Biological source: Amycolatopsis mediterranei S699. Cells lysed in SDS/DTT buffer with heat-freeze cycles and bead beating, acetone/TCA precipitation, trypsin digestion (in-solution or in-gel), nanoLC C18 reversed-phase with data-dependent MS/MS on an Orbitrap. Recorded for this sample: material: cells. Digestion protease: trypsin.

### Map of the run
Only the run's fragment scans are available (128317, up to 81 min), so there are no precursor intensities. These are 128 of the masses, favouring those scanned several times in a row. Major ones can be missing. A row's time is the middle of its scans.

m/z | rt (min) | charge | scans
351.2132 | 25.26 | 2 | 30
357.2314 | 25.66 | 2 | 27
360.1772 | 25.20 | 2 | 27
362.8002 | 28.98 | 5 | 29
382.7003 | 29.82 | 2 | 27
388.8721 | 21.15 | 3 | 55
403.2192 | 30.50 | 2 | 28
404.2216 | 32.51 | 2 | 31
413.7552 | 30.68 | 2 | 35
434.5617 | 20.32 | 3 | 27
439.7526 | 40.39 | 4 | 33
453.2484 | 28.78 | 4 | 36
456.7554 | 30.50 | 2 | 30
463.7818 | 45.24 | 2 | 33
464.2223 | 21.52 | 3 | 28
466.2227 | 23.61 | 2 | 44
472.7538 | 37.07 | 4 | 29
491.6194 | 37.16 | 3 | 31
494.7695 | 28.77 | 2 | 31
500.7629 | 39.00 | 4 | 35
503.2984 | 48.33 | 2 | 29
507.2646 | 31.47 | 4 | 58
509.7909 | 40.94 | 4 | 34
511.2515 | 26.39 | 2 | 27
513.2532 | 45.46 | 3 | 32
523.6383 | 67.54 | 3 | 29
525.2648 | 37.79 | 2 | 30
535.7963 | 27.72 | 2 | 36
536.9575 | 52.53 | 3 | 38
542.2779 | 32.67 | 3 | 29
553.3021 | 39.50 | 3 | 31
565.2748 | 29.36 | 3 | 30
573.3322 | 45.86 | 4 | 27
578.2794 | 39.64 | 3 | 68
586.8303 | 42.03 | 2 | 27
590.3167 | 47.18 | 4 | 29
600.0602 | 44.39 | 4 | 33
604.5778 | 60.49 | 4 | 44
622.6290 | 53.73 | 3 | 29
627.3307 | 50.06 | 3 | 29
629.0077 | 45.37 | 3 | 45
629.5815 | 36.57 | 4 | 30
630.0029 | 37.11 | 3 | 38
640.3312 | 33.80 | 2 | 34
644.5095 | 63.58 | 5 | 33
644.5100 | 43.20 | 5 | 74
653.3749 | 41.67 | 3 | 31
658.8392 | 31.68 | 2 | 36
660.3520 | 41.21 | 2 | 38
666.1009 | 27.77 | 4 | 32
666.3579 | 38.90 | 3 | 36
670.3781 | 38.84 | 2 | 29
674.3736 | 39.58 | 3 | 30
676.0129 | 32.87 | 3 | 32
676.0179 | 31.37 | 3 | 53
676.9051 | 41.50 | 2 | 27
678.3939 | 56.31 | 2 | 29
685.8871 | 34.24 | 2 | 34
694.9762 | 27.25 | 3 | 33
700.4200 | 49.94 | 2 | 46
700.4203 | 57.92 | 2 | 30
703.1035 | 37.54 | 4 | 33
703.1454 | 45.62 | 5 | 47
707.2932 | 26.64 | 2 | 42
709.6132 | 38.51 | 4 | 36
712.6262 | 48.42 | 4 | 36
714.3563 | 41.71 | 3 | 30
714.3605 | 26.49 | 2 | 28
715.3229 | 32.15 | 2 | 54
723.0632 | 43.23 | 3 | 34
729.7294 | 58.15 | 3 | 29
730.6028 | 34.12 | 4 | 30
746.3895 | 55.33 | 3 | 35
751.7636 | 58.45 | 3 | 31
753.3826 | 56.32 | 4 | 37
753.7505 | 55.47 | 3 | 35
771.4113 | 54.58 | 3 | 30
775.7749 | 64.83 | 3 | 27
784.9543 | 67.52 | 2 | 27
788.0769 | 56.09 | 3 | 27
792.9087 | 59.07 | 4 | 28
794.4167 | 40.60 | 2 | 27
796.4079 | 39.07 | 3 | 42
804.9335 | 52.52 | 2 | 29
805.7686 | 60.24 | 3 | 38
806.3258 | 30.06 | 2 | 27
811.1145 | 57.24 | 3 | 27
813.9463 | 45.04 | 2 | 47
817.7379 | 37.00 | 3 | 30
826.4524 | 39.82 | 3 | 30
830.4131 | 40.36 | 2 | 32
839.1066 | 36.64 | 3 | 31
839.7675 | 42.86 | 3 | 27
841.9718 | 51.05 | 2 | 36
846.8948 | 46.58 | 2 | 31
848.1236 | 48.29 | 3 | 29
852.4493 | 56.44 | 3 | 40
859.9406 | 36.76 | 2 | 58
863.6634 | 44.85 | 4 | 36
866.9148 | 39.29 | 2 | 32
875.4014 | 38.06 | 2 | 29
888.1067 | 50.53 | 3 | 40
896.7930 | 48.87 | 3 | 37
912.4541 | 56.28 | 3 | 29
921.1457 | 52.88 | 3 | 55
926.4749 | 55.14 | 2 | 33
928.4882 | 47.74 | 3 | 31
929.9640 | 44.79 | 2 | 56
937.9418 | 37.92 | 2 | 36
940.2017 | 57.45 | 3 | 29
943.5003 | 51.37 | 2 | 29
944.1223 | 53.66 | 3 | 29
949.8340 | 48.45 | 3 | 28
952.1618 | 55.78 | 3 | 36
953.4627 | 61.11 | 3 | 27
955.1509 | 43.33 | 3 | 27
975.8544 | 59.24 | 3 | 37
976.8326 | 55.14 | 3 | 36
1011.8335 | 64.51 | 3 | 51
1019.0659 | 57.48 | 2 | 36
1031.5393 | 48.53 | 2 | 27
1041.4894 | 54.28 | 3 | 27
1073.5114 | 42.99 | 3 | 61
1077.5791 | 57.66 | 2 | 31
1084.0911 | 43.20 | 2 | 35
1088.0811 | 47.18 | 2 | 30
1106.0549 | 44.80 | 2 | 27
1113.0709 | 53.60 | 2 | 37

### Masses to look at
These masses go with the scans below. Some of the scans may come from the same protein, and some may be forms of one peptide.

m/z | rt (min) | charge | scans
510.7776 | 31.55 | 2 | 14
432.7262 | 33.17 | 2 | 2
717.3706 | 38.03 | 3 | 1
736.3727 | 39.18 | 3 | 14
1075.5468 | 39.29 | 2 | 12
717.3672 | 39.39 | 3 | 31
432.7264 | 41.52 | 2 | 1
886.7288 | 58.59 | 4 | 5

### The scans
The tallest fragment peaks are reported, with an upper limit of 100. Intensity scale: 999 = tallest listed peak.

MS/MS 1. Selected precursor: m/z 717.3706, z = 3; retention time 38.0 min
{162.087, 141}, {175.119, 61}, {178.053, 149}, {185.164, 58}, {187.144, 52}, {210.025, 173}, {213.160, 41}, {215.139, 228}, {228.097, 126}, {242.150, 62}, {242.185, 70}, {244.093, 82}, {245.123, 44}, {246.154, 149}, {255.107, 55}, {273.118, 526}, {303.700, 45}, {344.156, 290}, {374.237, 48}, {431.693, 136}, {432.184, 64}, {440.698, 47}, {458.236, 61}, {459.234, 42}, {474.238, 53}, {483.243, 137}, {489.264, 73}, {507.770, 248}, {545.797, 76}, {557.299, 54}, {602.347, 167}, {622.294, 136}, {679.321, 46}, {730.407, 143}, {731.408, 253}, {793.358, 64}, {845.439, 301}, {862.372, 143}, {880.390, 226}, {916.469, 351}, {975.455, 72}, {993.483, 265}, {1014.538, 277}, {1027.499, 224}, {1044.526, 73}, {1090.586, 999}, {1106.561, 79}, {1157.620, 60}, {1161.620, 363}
Assigned peaks: 374.24 -> y3, 489.26 -> y4, 602.35 -> y5, 730.41 -> y6, 845.44 -> y7, 916.47 -> y8, 1044.53 -> y9, 1157.62 -> y10, 622.29 -> b6, 679.32 -> b7, 793.36 -> b8, 880.39 -> b9, 440.70 -> b9++, 993.48 -> b10, 1106.56 -> b11, 1027.50 -> y9-NH3, 862.37 -> b9-H2O, 431.69 -> b9-H2O++, 432.18 -> b9-NH3++, 975.46 -> b10-H2O
Call: AQGHEVGNSLLQADQLDQVK
Assignment confidence: 0.90

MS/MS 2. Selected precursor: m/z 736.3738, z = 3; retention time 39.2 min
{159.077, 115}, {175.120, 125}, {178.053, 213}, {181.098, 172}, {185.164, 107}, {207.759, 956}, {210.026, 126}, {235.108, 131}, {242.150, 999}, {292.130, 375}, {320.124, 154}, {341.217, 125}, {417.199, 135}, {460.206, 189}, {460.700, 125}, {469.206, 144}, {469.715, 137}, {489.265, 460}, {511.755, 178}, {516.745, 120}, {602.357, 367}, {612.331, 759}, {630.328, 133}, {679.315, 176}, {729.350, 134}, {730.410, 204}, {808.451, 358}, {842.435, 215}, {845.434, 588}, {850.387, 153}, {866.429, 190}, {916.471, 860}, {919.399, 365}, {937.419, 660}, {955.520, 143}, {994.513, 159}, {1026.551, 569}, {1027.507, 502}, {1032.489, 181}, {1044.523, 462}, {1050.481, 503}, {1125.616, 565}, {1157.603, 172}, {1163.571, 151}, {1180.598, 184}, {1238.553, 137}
Assigned peaks: 489.27 -> y4, 602.36 -> y5, 730.41 -> y6, 845.43 -> y7, 916.47 -> y8, 1044.52 -> y9, 1157.60 -> y10, 679.32 -> b6, 850.39 -> b8, 937.42 -> b9, 469.21 -> b9++, 1050.48 -> b10, 1163.57 -> b11, 1027.51 -> y9-NH3, 919.40 -> b9-H2O, 460.21 -> b9-H2O++, 460.70 -> b9-NH3++, 1032.49 -> b10-H2O, 516.75 -> b10-H2O++, 242.15 -> LQ internal
Call: AQGH(+57.02)EVGNSLLQADQLDQVK
Assignment confidence: 0.40
Next best: AQGHE(+57.02)VGNSLLQADQLDQVK (confidence 0.25)
The site of the modification is ambiguous.

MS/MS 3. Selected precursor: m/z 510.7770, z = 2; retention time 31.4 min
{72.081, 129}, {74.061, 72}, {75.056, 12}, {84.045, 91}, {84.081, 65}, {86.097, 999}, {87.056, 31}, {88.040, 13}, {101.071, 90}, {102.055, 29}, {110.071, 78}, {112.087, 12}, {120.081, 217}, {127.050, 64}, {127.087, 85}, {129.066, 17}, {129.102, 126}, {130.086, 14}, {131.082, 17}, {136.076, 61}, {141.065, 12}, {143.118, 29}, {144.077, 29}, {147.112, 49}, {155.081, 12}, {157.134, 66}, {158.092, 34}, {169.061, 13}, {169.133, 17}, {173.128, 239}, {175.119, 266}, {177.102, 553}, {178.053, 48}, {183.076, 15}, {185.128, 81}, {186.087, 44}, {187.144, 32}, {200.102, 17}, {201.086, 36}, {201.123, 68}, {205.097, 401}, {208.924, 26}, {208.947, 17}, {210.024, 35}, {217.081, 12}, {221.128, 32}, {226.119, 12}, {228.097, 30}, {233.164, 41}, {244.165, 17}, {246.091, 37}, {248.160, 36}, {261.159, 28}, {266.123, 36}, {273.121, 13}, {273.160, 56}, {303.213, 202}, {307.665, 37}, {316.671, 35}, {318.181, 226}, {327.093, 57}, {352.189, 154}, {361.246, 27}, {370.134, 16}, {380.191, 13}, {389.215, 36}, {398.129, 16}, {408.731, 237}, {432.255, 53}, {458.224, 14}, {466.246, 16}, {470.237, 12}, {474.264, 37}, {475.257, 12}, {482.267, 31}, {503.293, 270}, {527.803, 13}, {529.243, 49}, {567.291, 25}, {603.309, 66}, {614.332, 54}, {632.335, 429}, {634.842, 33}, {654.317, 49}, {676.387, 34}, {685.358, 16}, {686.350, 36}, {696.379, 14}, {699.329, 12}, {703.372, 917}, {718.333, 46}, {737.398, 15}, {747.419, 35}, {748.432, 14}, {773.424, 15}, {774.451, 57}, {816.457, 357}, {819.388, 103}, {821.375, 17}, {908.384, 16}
Assigned peaks: 175.12 -> y1, 303.21 -> y2, 432.26 -> y3, 503.29 -> y4, 632.34 -> y5, 316.67 -> y5++, 703.37 -> y6, 352.19 -> y6++, 816.46 -> y7, 408.73 -> y7++, 482.27 -> y8++, 205.10 -> b2, 318.18 -> b3, 389.22 -> b4, 718.33 -> b7, 158.09 -> y1-NH3, 307.67 -> y5-H2O++, 685.36 -> y6-H2O, 686.35 -> y6-NH3, 177.10 -> a2, 157.13 -> LA-CO internal, 183.08 -> AE-H2O internal, 185.13 -> LA internal, 201.09 -> AE internal, 233.16 -> FL-CO internal, 261.16 -> FL internal, 458.22 -> EAEK internal, 84.05 -> immonium E-H2O, 84.08 -> immonium K-NH3, 86.10 -> immonium L/I, 102.06 -> immonium E, 112.09 -> immonium R-NH3, 120.08 -> immonium F
Call: GFLAEAEKR
Assignment confidence: 0.99

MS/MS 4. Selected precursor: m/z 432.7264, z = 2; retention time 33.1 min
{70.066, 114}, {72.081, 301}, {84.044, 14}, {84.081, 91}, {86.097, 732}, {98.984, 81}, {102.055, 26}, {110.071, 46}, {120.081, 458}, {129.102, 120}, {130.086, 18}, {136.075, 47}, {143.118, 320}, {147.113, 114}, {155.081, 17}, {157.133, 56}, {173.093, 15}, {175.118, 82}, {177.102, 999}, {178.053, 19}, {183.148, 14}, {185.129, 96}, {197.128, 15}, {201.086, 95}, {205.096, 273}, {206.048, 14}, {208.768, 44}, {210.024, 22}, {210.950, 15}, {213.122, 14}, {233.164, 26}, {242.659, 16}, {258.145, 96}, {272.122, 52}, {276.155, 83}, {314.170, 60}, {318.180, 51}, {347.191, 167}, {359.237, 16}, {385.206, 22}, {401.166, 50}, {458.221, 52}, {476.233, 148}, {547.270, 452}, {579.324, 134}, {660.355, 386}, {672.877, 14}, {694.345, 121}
Relative to scan 3, the neutral mass is about 156.10 Da lighter. Recurring here: scan 3's b2 and b3. Shifted by that mass: scan 3's y2 to 147.11 (y1 here), y3 to 276.16 (y2 here), y4 to 347.19 (y3 here), y5 to 476.23 (y4 here), y6 to 547.27 (y5 here).
Assigned peaks: 147.11 -> y1, 276.16 -> y2, 347.19 -> y3, 476.23 -> y4, 547.27 -> y5, 660.36 -> y6, 205.10 -> b2, 318.18 -> b3, 129.10 -> y1-H2O, 130.09 -> y1-NH3, 258.15 -> y2-H2O, 458.22 -> y4-H2O, 177.10 -> a2, 157.13 -> LA-CO internal, 173.09 -> AE-CO internal, 185.13 -> LA internal, 201.09 -> AE internal, 272.12 -> AEA internal, 314.17 -> LAE internal, 385.21 -> LAEA internal, 401.17 -> AEAE internal, 84.04 -> immonium E-H2O, 84.08 -> immonium K-NH3, 86.10 -> immonium L/I, 102.06 -> immonium E, 120.08 -> immonium F
Call: GFLAEAEK
Assignment confidence: 0.99

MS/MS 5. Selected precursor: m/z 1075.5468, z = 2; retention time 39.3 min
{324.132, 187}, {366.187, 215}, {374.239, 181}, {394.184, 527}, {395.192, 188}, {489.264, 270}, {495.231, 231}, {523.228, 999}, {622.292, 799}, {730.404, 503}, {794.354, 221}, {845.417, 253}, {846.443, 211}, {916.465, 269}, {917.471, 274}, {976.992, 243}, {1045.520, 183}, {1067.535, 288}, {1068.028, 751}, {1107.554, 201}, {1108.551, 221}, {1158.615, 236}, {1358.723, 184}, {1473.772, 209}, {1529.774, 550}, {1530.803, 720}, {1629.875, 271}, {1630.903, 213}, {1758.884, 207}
The same neutral mass as scan 1, at another charge. The peaks in common include that scan's b6, y3, y4, y6 and y8.
Assigned peaks: 374.24 -> y3, 489.26 -> y4, 730.40 -> y6, 916.47 -> y8, 394.18 -> b4, 523.23 -> b5, 622.29 -> b6, 366.19 -> a4, 495.23 -> a5, 324.13 -> GHE internal, 917.47 -> y8 13C
Call: AQGHEVGNSLLQADQLDQVK
Assignment confidence: 0.90

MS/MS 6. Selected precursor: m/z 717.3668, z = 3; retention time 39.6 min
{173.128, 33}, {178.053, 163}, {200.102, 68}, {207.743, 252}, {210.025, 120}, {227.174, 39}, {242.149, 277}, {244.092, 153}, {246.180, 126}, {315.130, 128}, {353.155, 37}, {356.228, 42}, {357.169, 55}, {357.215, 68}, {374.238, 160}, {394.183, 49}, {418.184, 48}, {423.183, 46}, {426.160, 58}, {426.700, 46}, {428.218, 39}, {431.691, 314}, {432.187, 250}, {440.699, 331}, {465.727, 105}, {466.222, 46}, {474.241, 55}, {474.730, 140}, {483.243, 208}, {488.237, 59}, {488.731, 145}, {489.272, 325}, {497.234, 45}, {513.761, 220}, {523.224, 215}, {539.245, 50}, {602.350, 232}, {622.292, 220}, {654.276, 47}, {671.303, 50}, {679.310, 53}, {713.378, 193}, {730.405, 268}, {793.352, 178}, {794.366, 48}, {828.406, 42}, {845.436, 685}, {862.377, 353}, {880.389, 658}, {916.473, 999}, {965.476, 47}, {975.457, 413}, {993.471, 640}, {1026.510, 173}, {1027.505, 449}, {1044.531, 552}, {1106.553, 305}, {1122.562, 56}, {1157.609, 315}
The same neutral mass as scan 5, at another charge and at about the same time. Recurring here: scan 5's b4, b5, b6, y3, y4, y6 and y8.
Assigned peaks: 246.18 -> y2, 374.24 -> y3, 489.27 -> y4, 602.35 -> y5, 730.41 -> y6, 845.44 -> y7, 916.47 -> y8, 1044.53 -> y9, 1157.61 -> y10, 200.10 -> b2, 394.18 -> b4, 523.22 -> b5, 622.29 -> b6, 679.31 -> b7, 793.35 -> b8, 880.39 -> b9, 440.70 -> b9++, 993.47 -> b10, 497.23 -> b10++, 1106.55 -> b11, 356.23 -> y3-H2O, 357.22 -> y3-NH3, 713.38 -> y6-NH3, 828.41 -> y7-NH3, 1026.51 -> y9-H2O, 1027.51 -> y9-NH3, 513.76 -> y9-H2O++, 862.38 -> b9-H2O, 431.69 -> b9-H2O++, 432.19 -> b9-NH3++, 975.46 -> b10-H2O, 488.24 -> b10-H2O++, 488.73 -> b10-NH3++, 965.48 -> a10, 227.17 -> LL internal, 242.15 -> LQ internal, 244.09 -> DQ internal, 315.13 -> QAD internal
Call: AQGHEVGNSLLQADQLDQVK
Assignment confidence: 0.99

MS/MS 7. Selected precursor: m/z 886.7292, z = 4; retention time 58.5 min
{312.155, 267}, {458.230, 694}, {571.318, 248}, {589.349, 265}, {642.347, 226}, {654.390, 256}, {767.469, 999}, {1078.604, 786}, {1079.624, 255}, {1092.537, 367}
Assigned peaks: 458.23 -> y4, 571.32 -> y5, 642.35 -> y6, 654.39 -> b6, 767.47 -> b7, 1078.60 -> b10, 589.35 -> b11++
Call: RGVELVLPVDVLAATGFAADAEHEVVAATAIPADR
Assignment confidence: 0.60

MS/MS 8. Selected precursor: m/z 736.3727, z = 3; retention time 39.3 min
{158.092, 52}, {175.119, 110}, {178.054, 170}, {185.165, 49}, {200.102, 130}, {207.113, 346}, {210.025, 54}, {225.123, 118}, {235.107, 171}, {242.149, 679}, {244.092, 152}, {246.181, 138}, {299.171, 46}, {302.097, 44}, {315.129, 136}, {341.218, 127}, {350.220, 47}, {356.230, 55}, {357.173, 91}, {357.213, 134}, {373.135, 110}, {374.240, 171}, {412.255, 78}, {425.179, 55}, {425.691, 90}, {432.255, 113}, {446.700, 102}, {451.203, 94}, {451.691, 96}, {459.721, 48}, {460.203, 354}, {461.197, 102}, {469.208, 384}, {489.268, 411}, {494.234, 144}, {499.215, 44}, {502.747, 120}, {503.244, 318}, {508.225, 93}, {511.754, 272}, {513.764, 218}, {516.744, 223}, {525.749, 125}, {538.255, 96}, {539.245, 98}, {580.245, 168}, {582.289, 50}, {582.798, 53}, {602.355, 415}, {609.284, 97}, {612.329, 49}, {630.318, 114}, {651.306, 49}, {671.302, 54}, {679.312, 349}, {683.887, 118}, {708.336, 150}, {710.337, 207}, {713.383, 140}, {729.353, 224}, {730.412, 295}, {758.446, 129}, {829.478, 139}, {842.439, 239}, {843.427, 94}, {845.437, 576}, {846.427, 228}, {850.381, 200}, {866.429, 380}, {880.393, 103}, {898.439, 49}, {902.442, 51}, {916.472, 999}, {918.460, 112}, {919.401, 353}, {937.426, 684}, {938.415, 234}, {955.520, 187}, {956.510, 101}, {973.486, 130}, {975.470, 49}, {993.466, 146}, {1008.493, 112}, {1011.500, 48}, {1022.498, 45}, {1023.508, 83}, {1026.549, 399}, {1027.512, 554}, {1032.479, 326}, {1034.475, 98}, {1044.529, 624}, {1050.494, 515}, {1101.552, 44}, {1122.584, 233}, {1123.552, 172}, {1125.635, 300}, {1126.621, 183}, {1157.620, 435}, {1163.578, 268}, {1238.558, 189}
Relative to scan 1, this peptide measures about 57.01 Da heavier. The peaks in common include that scan's y3, y4, y5, y6, y7, y8, y9 and y10. Moved by the same mass, divided by the ion's charge: scan 1's b6 to 679.31, b8 to 850.38, b9++ to 469.21, b10 to 1050.49, b11 to 1163.58.
Assigned peaks: 246.18 -> y2, 374.24 -> y3, 489.27 -> y4, 602.36 -> y5, 730.41 -> y6, 845.44 -> y7, 916.47 -> y8, 1044.53 -> y9, 1157.62 -> y10, 200.10 -> b2, 451.20 -> b4, 580.25 -> b5, 679.31 -> b6, 850.38 -> b8, 425.69 -> b8++, 937.43 -> b9, 469.21 -> b9++, 1050.49 -> b10, 525.75 -> b10++, 1163.58 -> b11, 582.29 -> b11++, 356.23 -> y3-H2O, 357.21 -> y3-NH3, 713.38 -> y6-NH3, 1027.51 -> y9-NH3, 513.76 -> y9-H2O++, 919.40 -> b9-H2O, 460.20 -> b9-H2O++, 1032.48 -> b10-H2O, 516.74 -> b10-H2O++, 1022.50 -> b19-NH3++, 242.15 -> LQ internal, 244.09 -> DQ internal, 315.13 -> QAD internal
Call: AQGH(+57.02)EVGNSLLQADQLDQVK
Assignment confidence: 0.70

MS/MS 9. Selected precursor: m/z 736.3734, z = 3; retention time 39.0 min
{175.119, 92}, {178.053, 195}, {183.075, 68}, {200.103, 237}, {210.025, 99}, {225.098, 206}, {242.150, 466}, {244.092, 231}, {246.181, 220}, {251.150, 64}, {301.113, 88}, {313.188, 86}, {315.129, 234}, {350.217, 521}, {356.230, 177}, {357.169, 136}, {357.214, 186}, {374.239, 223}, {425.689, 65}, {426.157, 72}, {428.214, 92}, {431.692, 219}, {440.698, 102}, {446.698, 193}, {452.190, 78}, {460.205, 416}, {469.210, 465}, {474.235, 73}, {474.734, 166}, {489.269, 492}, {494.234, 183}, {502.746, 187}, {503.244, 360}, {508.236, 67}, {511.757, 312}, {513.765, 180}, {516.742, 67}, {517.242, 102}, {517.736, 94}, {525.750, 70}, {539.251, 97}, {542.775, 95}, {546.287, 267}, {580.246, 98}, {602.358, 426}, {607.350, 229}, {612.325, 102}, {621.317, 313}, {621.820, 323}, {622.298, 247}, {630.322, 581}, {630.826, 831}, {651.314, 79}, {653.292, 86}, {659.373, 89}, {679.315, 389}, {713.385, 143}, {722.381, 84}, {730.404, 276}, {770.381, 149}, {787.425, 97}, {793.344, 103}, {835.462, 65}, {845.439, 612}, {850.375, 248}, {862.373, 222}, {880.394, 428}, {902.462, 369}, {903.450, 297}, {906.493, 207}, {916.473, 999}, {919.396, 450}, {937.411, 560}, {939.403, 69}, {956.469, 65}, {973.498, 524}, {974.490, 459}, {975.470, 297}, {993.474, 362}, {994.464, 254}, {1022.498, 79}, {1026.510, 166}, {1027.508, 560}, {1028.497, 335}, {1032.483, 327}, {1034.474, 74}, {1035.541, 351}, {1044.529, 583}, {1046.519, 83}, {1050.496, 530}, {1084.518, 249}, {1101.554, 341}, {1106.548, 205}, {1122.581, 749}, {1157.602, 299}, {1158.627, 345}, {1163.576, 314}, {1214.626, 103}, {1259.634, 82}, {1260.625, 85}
Assigned peaks: 246.18 -> y2, 374.24 -> y3, 489.27 -> y4, 730.40 -> y6, 845.44 -> y7, 916.47 -> y8, 1044.53 -> y9, 1157.60 -> y10, 200.10 -> b2, 580.25 -> b5, 679.32 -> b6, 850.38 -> b8, 425.69 -> b8++, 937.41 -> b9, 469.21 -> b9++, 1050.50 -> b10, 525.75 -> b10++, 1163.58 -> b11, 356.23 -> y3-H2O, 357.21 -> y3-NH3, 713.39 -> y6-NH3, 1026.51 -> y9-H2O, 1027.51 -> y9-NH3, 513.77 -> y9-H2O++, 183.08 -> b2-NH3, 919.40 -> b9-H2O, 460.21 -> b9-H2O++, 1032.48 -> b10-H2O, 516.74 -> b10-H2O++, 517.24 -> b10-NH3++, 1022.50 -> b19-NH3++, 313.19 -> LQA internal, 315.13 -> QAD internal, 428.21 -> LQAD internal
Call: AQGH(+57.02)EVGNSLLQADQLDQVK
Assignment confidence: 0.45
Next best: AQGHE(+57.02)VGNSLLQADQLDQVK (confidence 0.30)
The site of the modification is ambiguous.

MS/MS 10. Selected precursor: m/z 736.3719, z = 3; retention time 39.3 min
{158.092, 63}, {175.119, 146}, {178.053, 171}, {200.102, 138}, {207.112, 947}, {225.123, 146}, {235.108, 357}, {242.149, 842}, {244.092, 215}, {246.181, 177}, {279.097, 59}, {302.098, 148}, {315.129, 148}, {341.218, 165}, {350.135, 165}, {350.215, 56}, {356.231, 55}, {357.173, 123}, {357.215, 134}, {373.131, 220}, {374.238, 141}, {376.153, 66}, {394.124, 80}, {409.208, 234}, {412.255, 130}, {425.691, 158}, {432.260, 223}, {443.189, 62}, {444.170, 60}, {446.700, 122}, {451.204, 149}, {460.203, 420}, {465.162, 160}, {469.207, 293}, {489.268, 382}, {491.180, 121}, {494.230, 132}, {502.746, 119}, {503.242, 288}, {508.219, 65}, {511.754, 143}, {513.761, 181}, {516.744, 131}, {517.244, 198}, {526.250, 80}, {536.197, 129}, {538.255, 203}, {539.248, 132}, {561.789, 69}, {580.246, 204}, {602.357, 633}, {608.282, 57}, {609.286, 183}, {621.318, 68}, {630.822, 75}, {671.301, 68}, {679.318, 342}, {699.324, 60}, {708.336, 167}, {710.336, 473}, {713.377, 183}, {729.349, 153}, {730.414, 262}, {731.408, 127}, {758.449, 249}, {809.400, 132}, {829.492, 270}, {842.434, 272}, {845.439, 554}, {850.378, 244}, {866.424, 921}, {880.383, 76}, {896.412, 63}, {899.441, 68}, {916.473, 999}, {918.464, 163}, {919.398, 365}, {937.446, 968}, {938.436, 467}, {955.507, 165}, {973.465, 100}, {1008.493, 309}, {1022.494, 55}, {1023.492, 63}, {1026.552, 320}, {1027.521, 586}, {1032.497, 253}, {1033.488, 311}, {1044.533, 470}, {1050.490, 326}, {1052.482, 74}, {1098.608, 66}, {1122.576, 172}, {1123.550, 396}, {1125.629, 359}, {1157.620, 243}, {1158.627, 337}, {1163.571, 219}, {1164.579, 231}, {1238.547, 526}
Compared with scan 1, the neutral mass is about 57.00 Da heavier. Recurring here: scan 1's y3, y4, y5, y6, y7, y8, y9 and y10. Moved by the same mass, divided by the ion's charge: that scan's b8 to 850.38, b9++ to 469.21, b10 to 1050.49, b11 to 1163.57.
Assigned peaks: 246.18 -> y2, 374.24 -> y3, 489.27 -> y4, 602.36 -> y5, 730.41 -> y6, 845.44 -> y7, 916.47 -> y8, 1044.53 -> y9, 1157.62 -> y10, 200.10 -> b2, 451.20 -> b4, 580.25 -> b5, 679.32 -> b6, 850.38 -> b8, 425.69 -> b8++, 469.21 -> b9++, 1050.49 -> b10, 1163.57 -> b11, 356.23 -> y3-H2O, 357.22 -> y3-NH3, 713.38 -> y6-NH3, 899.44 -> y8-NH3, 1027.52 -> y9-NH3, 513.76 -> y9-H2O++, 919.40 -> b9-H2O, 460.20 -> b9-H2O++, 1032.50 -> b10-H2O, 1033.49 -> b10-NH3, 516.74 -> b10-H2O++, 517.24 -> b10-NH3++, 1022.49 -> b19-NH3++, 315.13 -> QAD internal, 443.19 -> QADQ internal, 1158.63 -> y10 13C, 1164.58 -> b11 13C
Call: AQGH(+57.02)EVGNSLLQADQLDQVK
Assignment confidence: 0.70

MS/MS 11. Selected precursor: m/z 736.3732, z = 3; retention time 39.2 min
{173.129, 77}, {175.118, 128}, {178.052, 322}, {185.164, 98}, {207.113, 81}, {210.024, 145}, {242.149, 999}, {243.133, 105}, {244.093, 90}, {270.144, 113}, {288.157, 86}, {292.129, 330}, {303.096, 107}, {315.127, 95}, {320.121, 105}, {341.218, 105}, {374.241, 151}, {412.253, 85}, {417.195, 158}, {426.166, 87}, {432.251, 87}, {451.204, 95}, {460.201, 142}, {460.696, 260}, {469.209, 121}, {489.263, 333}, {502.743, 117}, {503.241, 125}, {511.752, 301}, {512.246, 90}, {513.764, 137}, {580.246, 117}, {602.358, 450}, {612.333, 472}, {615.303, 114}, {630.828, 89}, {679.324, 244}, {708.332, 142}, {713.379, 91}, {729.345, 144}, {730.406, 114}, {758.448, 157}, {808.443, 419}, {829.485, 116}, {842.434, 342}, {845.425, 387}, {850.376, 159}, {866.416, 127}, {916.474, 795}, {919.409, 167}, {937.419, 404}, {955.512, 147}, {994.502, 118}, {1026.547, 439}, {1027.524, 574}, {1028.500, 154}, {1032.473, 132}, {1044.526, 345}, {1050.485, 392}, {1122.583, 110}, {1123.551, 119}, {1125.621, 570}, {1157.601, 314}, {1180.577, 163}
Against scan 1, this peptide measures about 57.01 Da heavier. Shared peaks include that scan's y3, y4, y5, y6, y7, y8, y9 and y10. Shifted by that mass, divided by the ion's charge: that scan's b8 to 850.38, b9 to 937.42, b9++ to 469.21, b10 to 1050.49.
Assigned peaks: 374.24 -> y3, 489.26 -> y4, 602.36 -> y5, 730.41 -> y6, 845.43 -> y7, 916.47 -> y8, 1044.53 -> y9, 1157.60 -> y10, 451.20 -> b4, 580.25 -> b5, 679.32 -> b6, 850.38 -> b8, 937.42 -> b9, 469.21 -> b9++, 1050.49 -> b10, 713.38 -> y6-NH3, 1027.52 -> y9-NH3, 513.76 -> y9-H2O++, 919.41 -> b9-H2O, 460.20 -> b9-H2O++, 460.70 -> b9-NH3++, 1032.47 -> b10-H2O, 242.15 -> LQ internal, 244.09 -> DQ internal, 315.13 -> QAD internal
Call: AQGH(+57.02)EVGNSLLQADQLDQVK
Assignment confidence: 0.55
Next best: (+57.02)-AQGHEVGNSLLQADQLDQVK (confidence 0.10)
The site of the modification is ambiguous.

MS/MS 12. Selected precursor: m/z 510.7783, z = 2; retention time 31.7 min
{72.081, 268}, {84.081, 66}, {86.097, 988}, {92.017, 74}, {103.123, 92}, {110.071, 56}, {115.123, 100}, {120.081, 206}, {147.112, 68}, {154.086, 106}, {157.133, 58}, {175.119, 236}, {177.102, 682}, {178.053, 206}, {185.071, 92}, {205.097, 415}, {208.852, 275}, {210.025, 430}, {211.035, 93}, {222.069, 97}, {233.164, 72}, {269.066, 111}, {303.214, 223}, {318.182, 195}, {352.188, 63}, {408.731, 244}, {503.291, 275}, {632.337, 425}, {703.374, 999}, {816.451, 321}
The same precursor as scan 3 and at about the same time. Shared peaks include scan 3's y1, y2, y4, y5, y6, y6++, y7 and y7++.
Assigned peaks: 175.12 -> y1, 303.21 -> y2, 503.29 -> y4, 632.34 -> y5, 703.37 -> y6, 352.19 -> y6++, 816.45 -> y7, 408.73 -> y7++, 205.10 -> b2, 318.18 -> b3, 177.10 -> a2, 84.08 -> immonium K-NH3, 86.10 -> immonium L/I, 120.08 -> immonium F
Call: GFLAEAEKR
Assignment confidence: 0.99

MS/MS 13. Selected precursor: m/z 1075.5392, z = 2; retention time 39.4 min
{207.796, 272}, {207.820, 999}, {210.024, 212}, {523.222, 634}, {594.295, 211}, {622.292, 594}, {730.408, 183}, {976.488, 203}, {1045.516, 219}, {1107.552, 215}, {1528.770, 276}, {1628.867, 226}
Same neutral mass as scan 6, at another charge and at about the same time. Shared peaks include scan 6's b5, b6 and y6.
Assigned peaks: 730.41 -> y6, 1528.77 -> y14, 523.22 -> b5, 622.29 -> b6, 594.30 -> a6
Call: AQGHEVGNSLLQADQLDQVK
Assignment confidence: 0.60

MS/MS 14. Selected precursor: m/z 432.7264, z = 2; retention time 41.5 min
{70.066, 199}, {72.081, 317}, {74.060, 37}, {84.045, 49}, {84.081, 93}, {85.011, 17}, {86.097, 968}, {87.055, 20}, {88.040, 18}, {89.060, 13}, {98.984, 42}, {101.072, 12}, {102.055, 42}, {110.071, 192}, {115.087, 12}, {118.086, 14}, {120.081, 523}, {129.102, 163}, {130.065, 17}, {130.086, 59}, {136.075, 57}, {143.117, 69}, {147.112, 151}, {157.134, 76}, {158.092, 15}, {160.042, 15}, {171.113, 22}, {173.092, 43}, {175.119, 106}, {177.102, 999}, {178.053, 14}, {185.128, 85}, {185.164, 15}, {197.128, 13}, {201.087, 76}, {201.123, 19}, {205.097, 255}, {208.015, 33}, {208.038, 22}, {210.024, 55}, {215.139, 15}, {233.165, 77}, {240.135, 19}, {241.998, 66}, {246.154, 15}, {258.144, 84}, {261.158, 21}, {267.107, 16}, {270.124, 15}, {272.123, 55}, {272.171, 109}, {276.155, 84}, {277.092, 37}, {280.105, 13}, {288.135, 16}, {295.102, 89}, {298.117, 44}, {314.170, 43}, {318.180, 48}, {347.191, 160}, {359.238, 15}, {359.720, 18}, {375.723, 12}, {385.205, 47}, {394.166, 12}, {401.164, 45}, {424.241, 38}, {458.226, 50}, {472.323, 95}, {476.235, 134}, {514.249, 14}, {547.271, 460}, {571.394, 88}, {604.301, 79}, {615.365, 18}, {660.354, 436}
The same precursor as scan 4, but 8 min later. Recurring here: that scan's b2, b3, y1, y2, y3, y4, y5 and y6.
Assigned peaks: 147.11 -> y1, 276.16 -> y2, 347.19 -> y3, 476.24 -> y4, 547.27 -> y5, 660.35 -> y6, 205.10 -> b2, 318.18 -> b3, 129.10 -> y1-H2O, 130.09 -> y1-NH3, 258.14 -> y2-H2O, 458.23 -> y4-H2O, 177.10 -> a2, 157.13 -> LA-CO internal, 173.09 -> AE-CO internal, 185.13 -> LA internal, 201.09 -> AE internal, 233.17 -> FL-CO internal, 261.16 -> FL internal, 272.12 -> AEA internal, 314.17 -> LAE internal, 385.21 -> LAEA internal, 401.16 -> AEAE internal, 84.05 -> immonium E-H2O, 84.08 -> immonium K-NH3, 86.10 -> immonium L/I, 102.06 -> immonium E, 120.08 -> immonium F
Call: GFLAEAEK
Assignment confidence: 0.99

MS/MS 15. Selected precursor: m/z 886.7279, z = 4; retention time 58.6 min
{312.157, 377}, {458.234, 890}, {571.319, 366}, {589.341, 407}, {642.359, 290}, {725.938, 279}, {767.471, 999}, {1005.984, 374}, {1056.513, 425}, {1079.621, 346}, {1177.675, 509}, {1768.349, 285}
Assigned peaks: 458.23 -> y4, 571.32 -> y5, 642.36 -> y6, 1005.98 -> y20++, 1056.51 -> y21++, 767.47 -> b7, 1177.68 -> b11, 589.34 -> b11++
Call: RGVELVLPVDVLAATGFAADAEHEVVAATAIPADR
Assignment confidence: 0.60

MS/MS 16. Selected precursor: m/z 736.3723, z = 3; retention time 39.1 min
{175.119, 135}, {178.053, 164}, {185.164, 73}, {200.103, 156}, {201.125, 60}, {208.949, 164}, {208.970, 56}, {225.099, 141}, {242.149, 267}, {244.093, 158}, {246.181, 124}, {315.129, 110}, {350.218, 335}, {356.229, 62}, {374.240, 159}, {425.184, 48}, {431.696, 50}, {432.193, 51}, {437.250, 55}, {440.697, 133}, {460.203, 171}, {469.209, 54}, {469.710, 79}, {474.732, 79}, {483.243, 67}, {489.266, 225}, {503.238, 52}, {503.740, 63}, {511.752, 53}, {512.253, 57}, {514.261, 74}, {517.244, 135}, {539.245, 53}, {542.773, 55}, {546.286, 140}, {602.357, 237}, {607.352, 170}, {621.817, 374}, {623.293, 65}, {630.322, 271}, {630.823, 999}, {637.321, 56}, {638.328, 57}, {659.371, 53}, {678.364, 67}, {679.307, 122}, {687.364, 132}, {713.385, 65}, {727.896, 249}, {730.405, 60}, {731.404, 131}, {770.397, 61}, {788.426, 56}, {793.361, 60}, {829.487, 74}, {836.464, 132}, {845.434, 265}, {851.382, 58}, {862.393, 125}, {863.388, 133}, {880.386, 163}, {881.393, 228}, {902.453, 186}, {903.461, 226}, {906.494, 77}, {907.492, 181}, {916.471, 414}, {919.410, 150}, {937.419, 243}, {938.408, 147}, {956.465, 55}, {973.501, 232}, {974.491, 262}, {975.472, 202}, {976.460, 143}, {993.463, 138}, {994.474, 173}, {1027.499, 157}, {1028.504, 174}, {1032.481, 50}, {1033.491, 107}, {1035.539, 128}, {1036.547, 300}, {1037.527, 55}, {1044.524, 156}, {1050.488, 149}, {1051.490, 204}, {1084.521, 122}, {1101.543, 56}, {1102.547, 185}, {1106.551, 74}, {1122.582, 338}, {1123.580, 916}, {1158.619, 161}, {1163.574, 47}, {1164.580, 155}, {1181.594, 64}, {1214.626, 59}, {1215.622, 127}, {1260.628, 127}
Assigned peaks: 246.18 -> y2, 374.24 -> y3, 489.27 -> y4, 602.36 -> y5, 730.41 -> y6, 845.43 -> y7, 916.47 -> y8, 1044.52 -> y9, 200.10 -> b2, 679.31 -> b6, 937.42 -> b9, 469.21 -> b9++, 1050.49 -> b10, 1163.57 -> b11, 356.23 -> y3-H2O, 713.39 -> y6-NH3, 1027.50 -> y9-NH3, 514.26 -> y9-NH3++, 919.41 -> b9-H2O, 460.20 -> b9-H2O++, 1032.48 -> b10-H2O, 517.24 -> b10-NH3++, 637.32 -> b12-H2O++, 315.13 -> QAD internal, 1028.50 -> y9-NH3 13C
Call: AQGH(+57.02)EVGNSLLQADQLDQVK
Assignment confidence: 0.25
Next best: AQGHEVGNSLLQAD(+57.02)QLDQVK (confidence 0.15); AQGHE(+57.02)VGNSLLQADQLDQVK (confidence 0.15); AQGHEVGNSLLQADQLD(+57.02)QVK (confidence 0.05)
The site of the modification is ambiguous.

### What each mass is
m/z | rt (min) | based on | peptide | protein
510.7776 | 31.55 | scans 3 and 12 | GFLAEAEKR | pgk
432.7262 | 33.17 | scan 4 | GFLAEAEK | pgk
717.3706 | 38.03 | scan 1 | AQGHEVGNSLLQADQLDQVK | pgk
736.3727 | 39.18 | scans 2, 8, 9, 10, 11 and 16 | AQGH(+57.02)EVGNSLLQADQLDQVK (uncertain) | pgk, if the peptide is right
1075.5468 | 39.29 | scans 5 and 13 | AQGHEVGNSLLQADQLDQVK | pgk
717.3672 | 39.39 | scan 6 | AQGHEVGNSLLQADQLDQVK | pgk
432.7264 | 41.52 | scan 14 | GFLAEAEK | pgk
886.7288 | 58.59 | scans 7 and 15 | RGVELVLPVDVLAATGFAADAEHEVVAATAIPADR (uncertain) | pgk, if the peptide is right

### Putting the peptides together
- Scans 1, 3, 4, 5, 6, 12 and 14: 3 peptides of Phosphoglycerate kinase (pgk, A0A9R0NVD3). These scans cover residues 237-265 of its 404 residues. Scans 2, 7, 8, 9, 10, 11, 13, 15 and 16 may belong here too.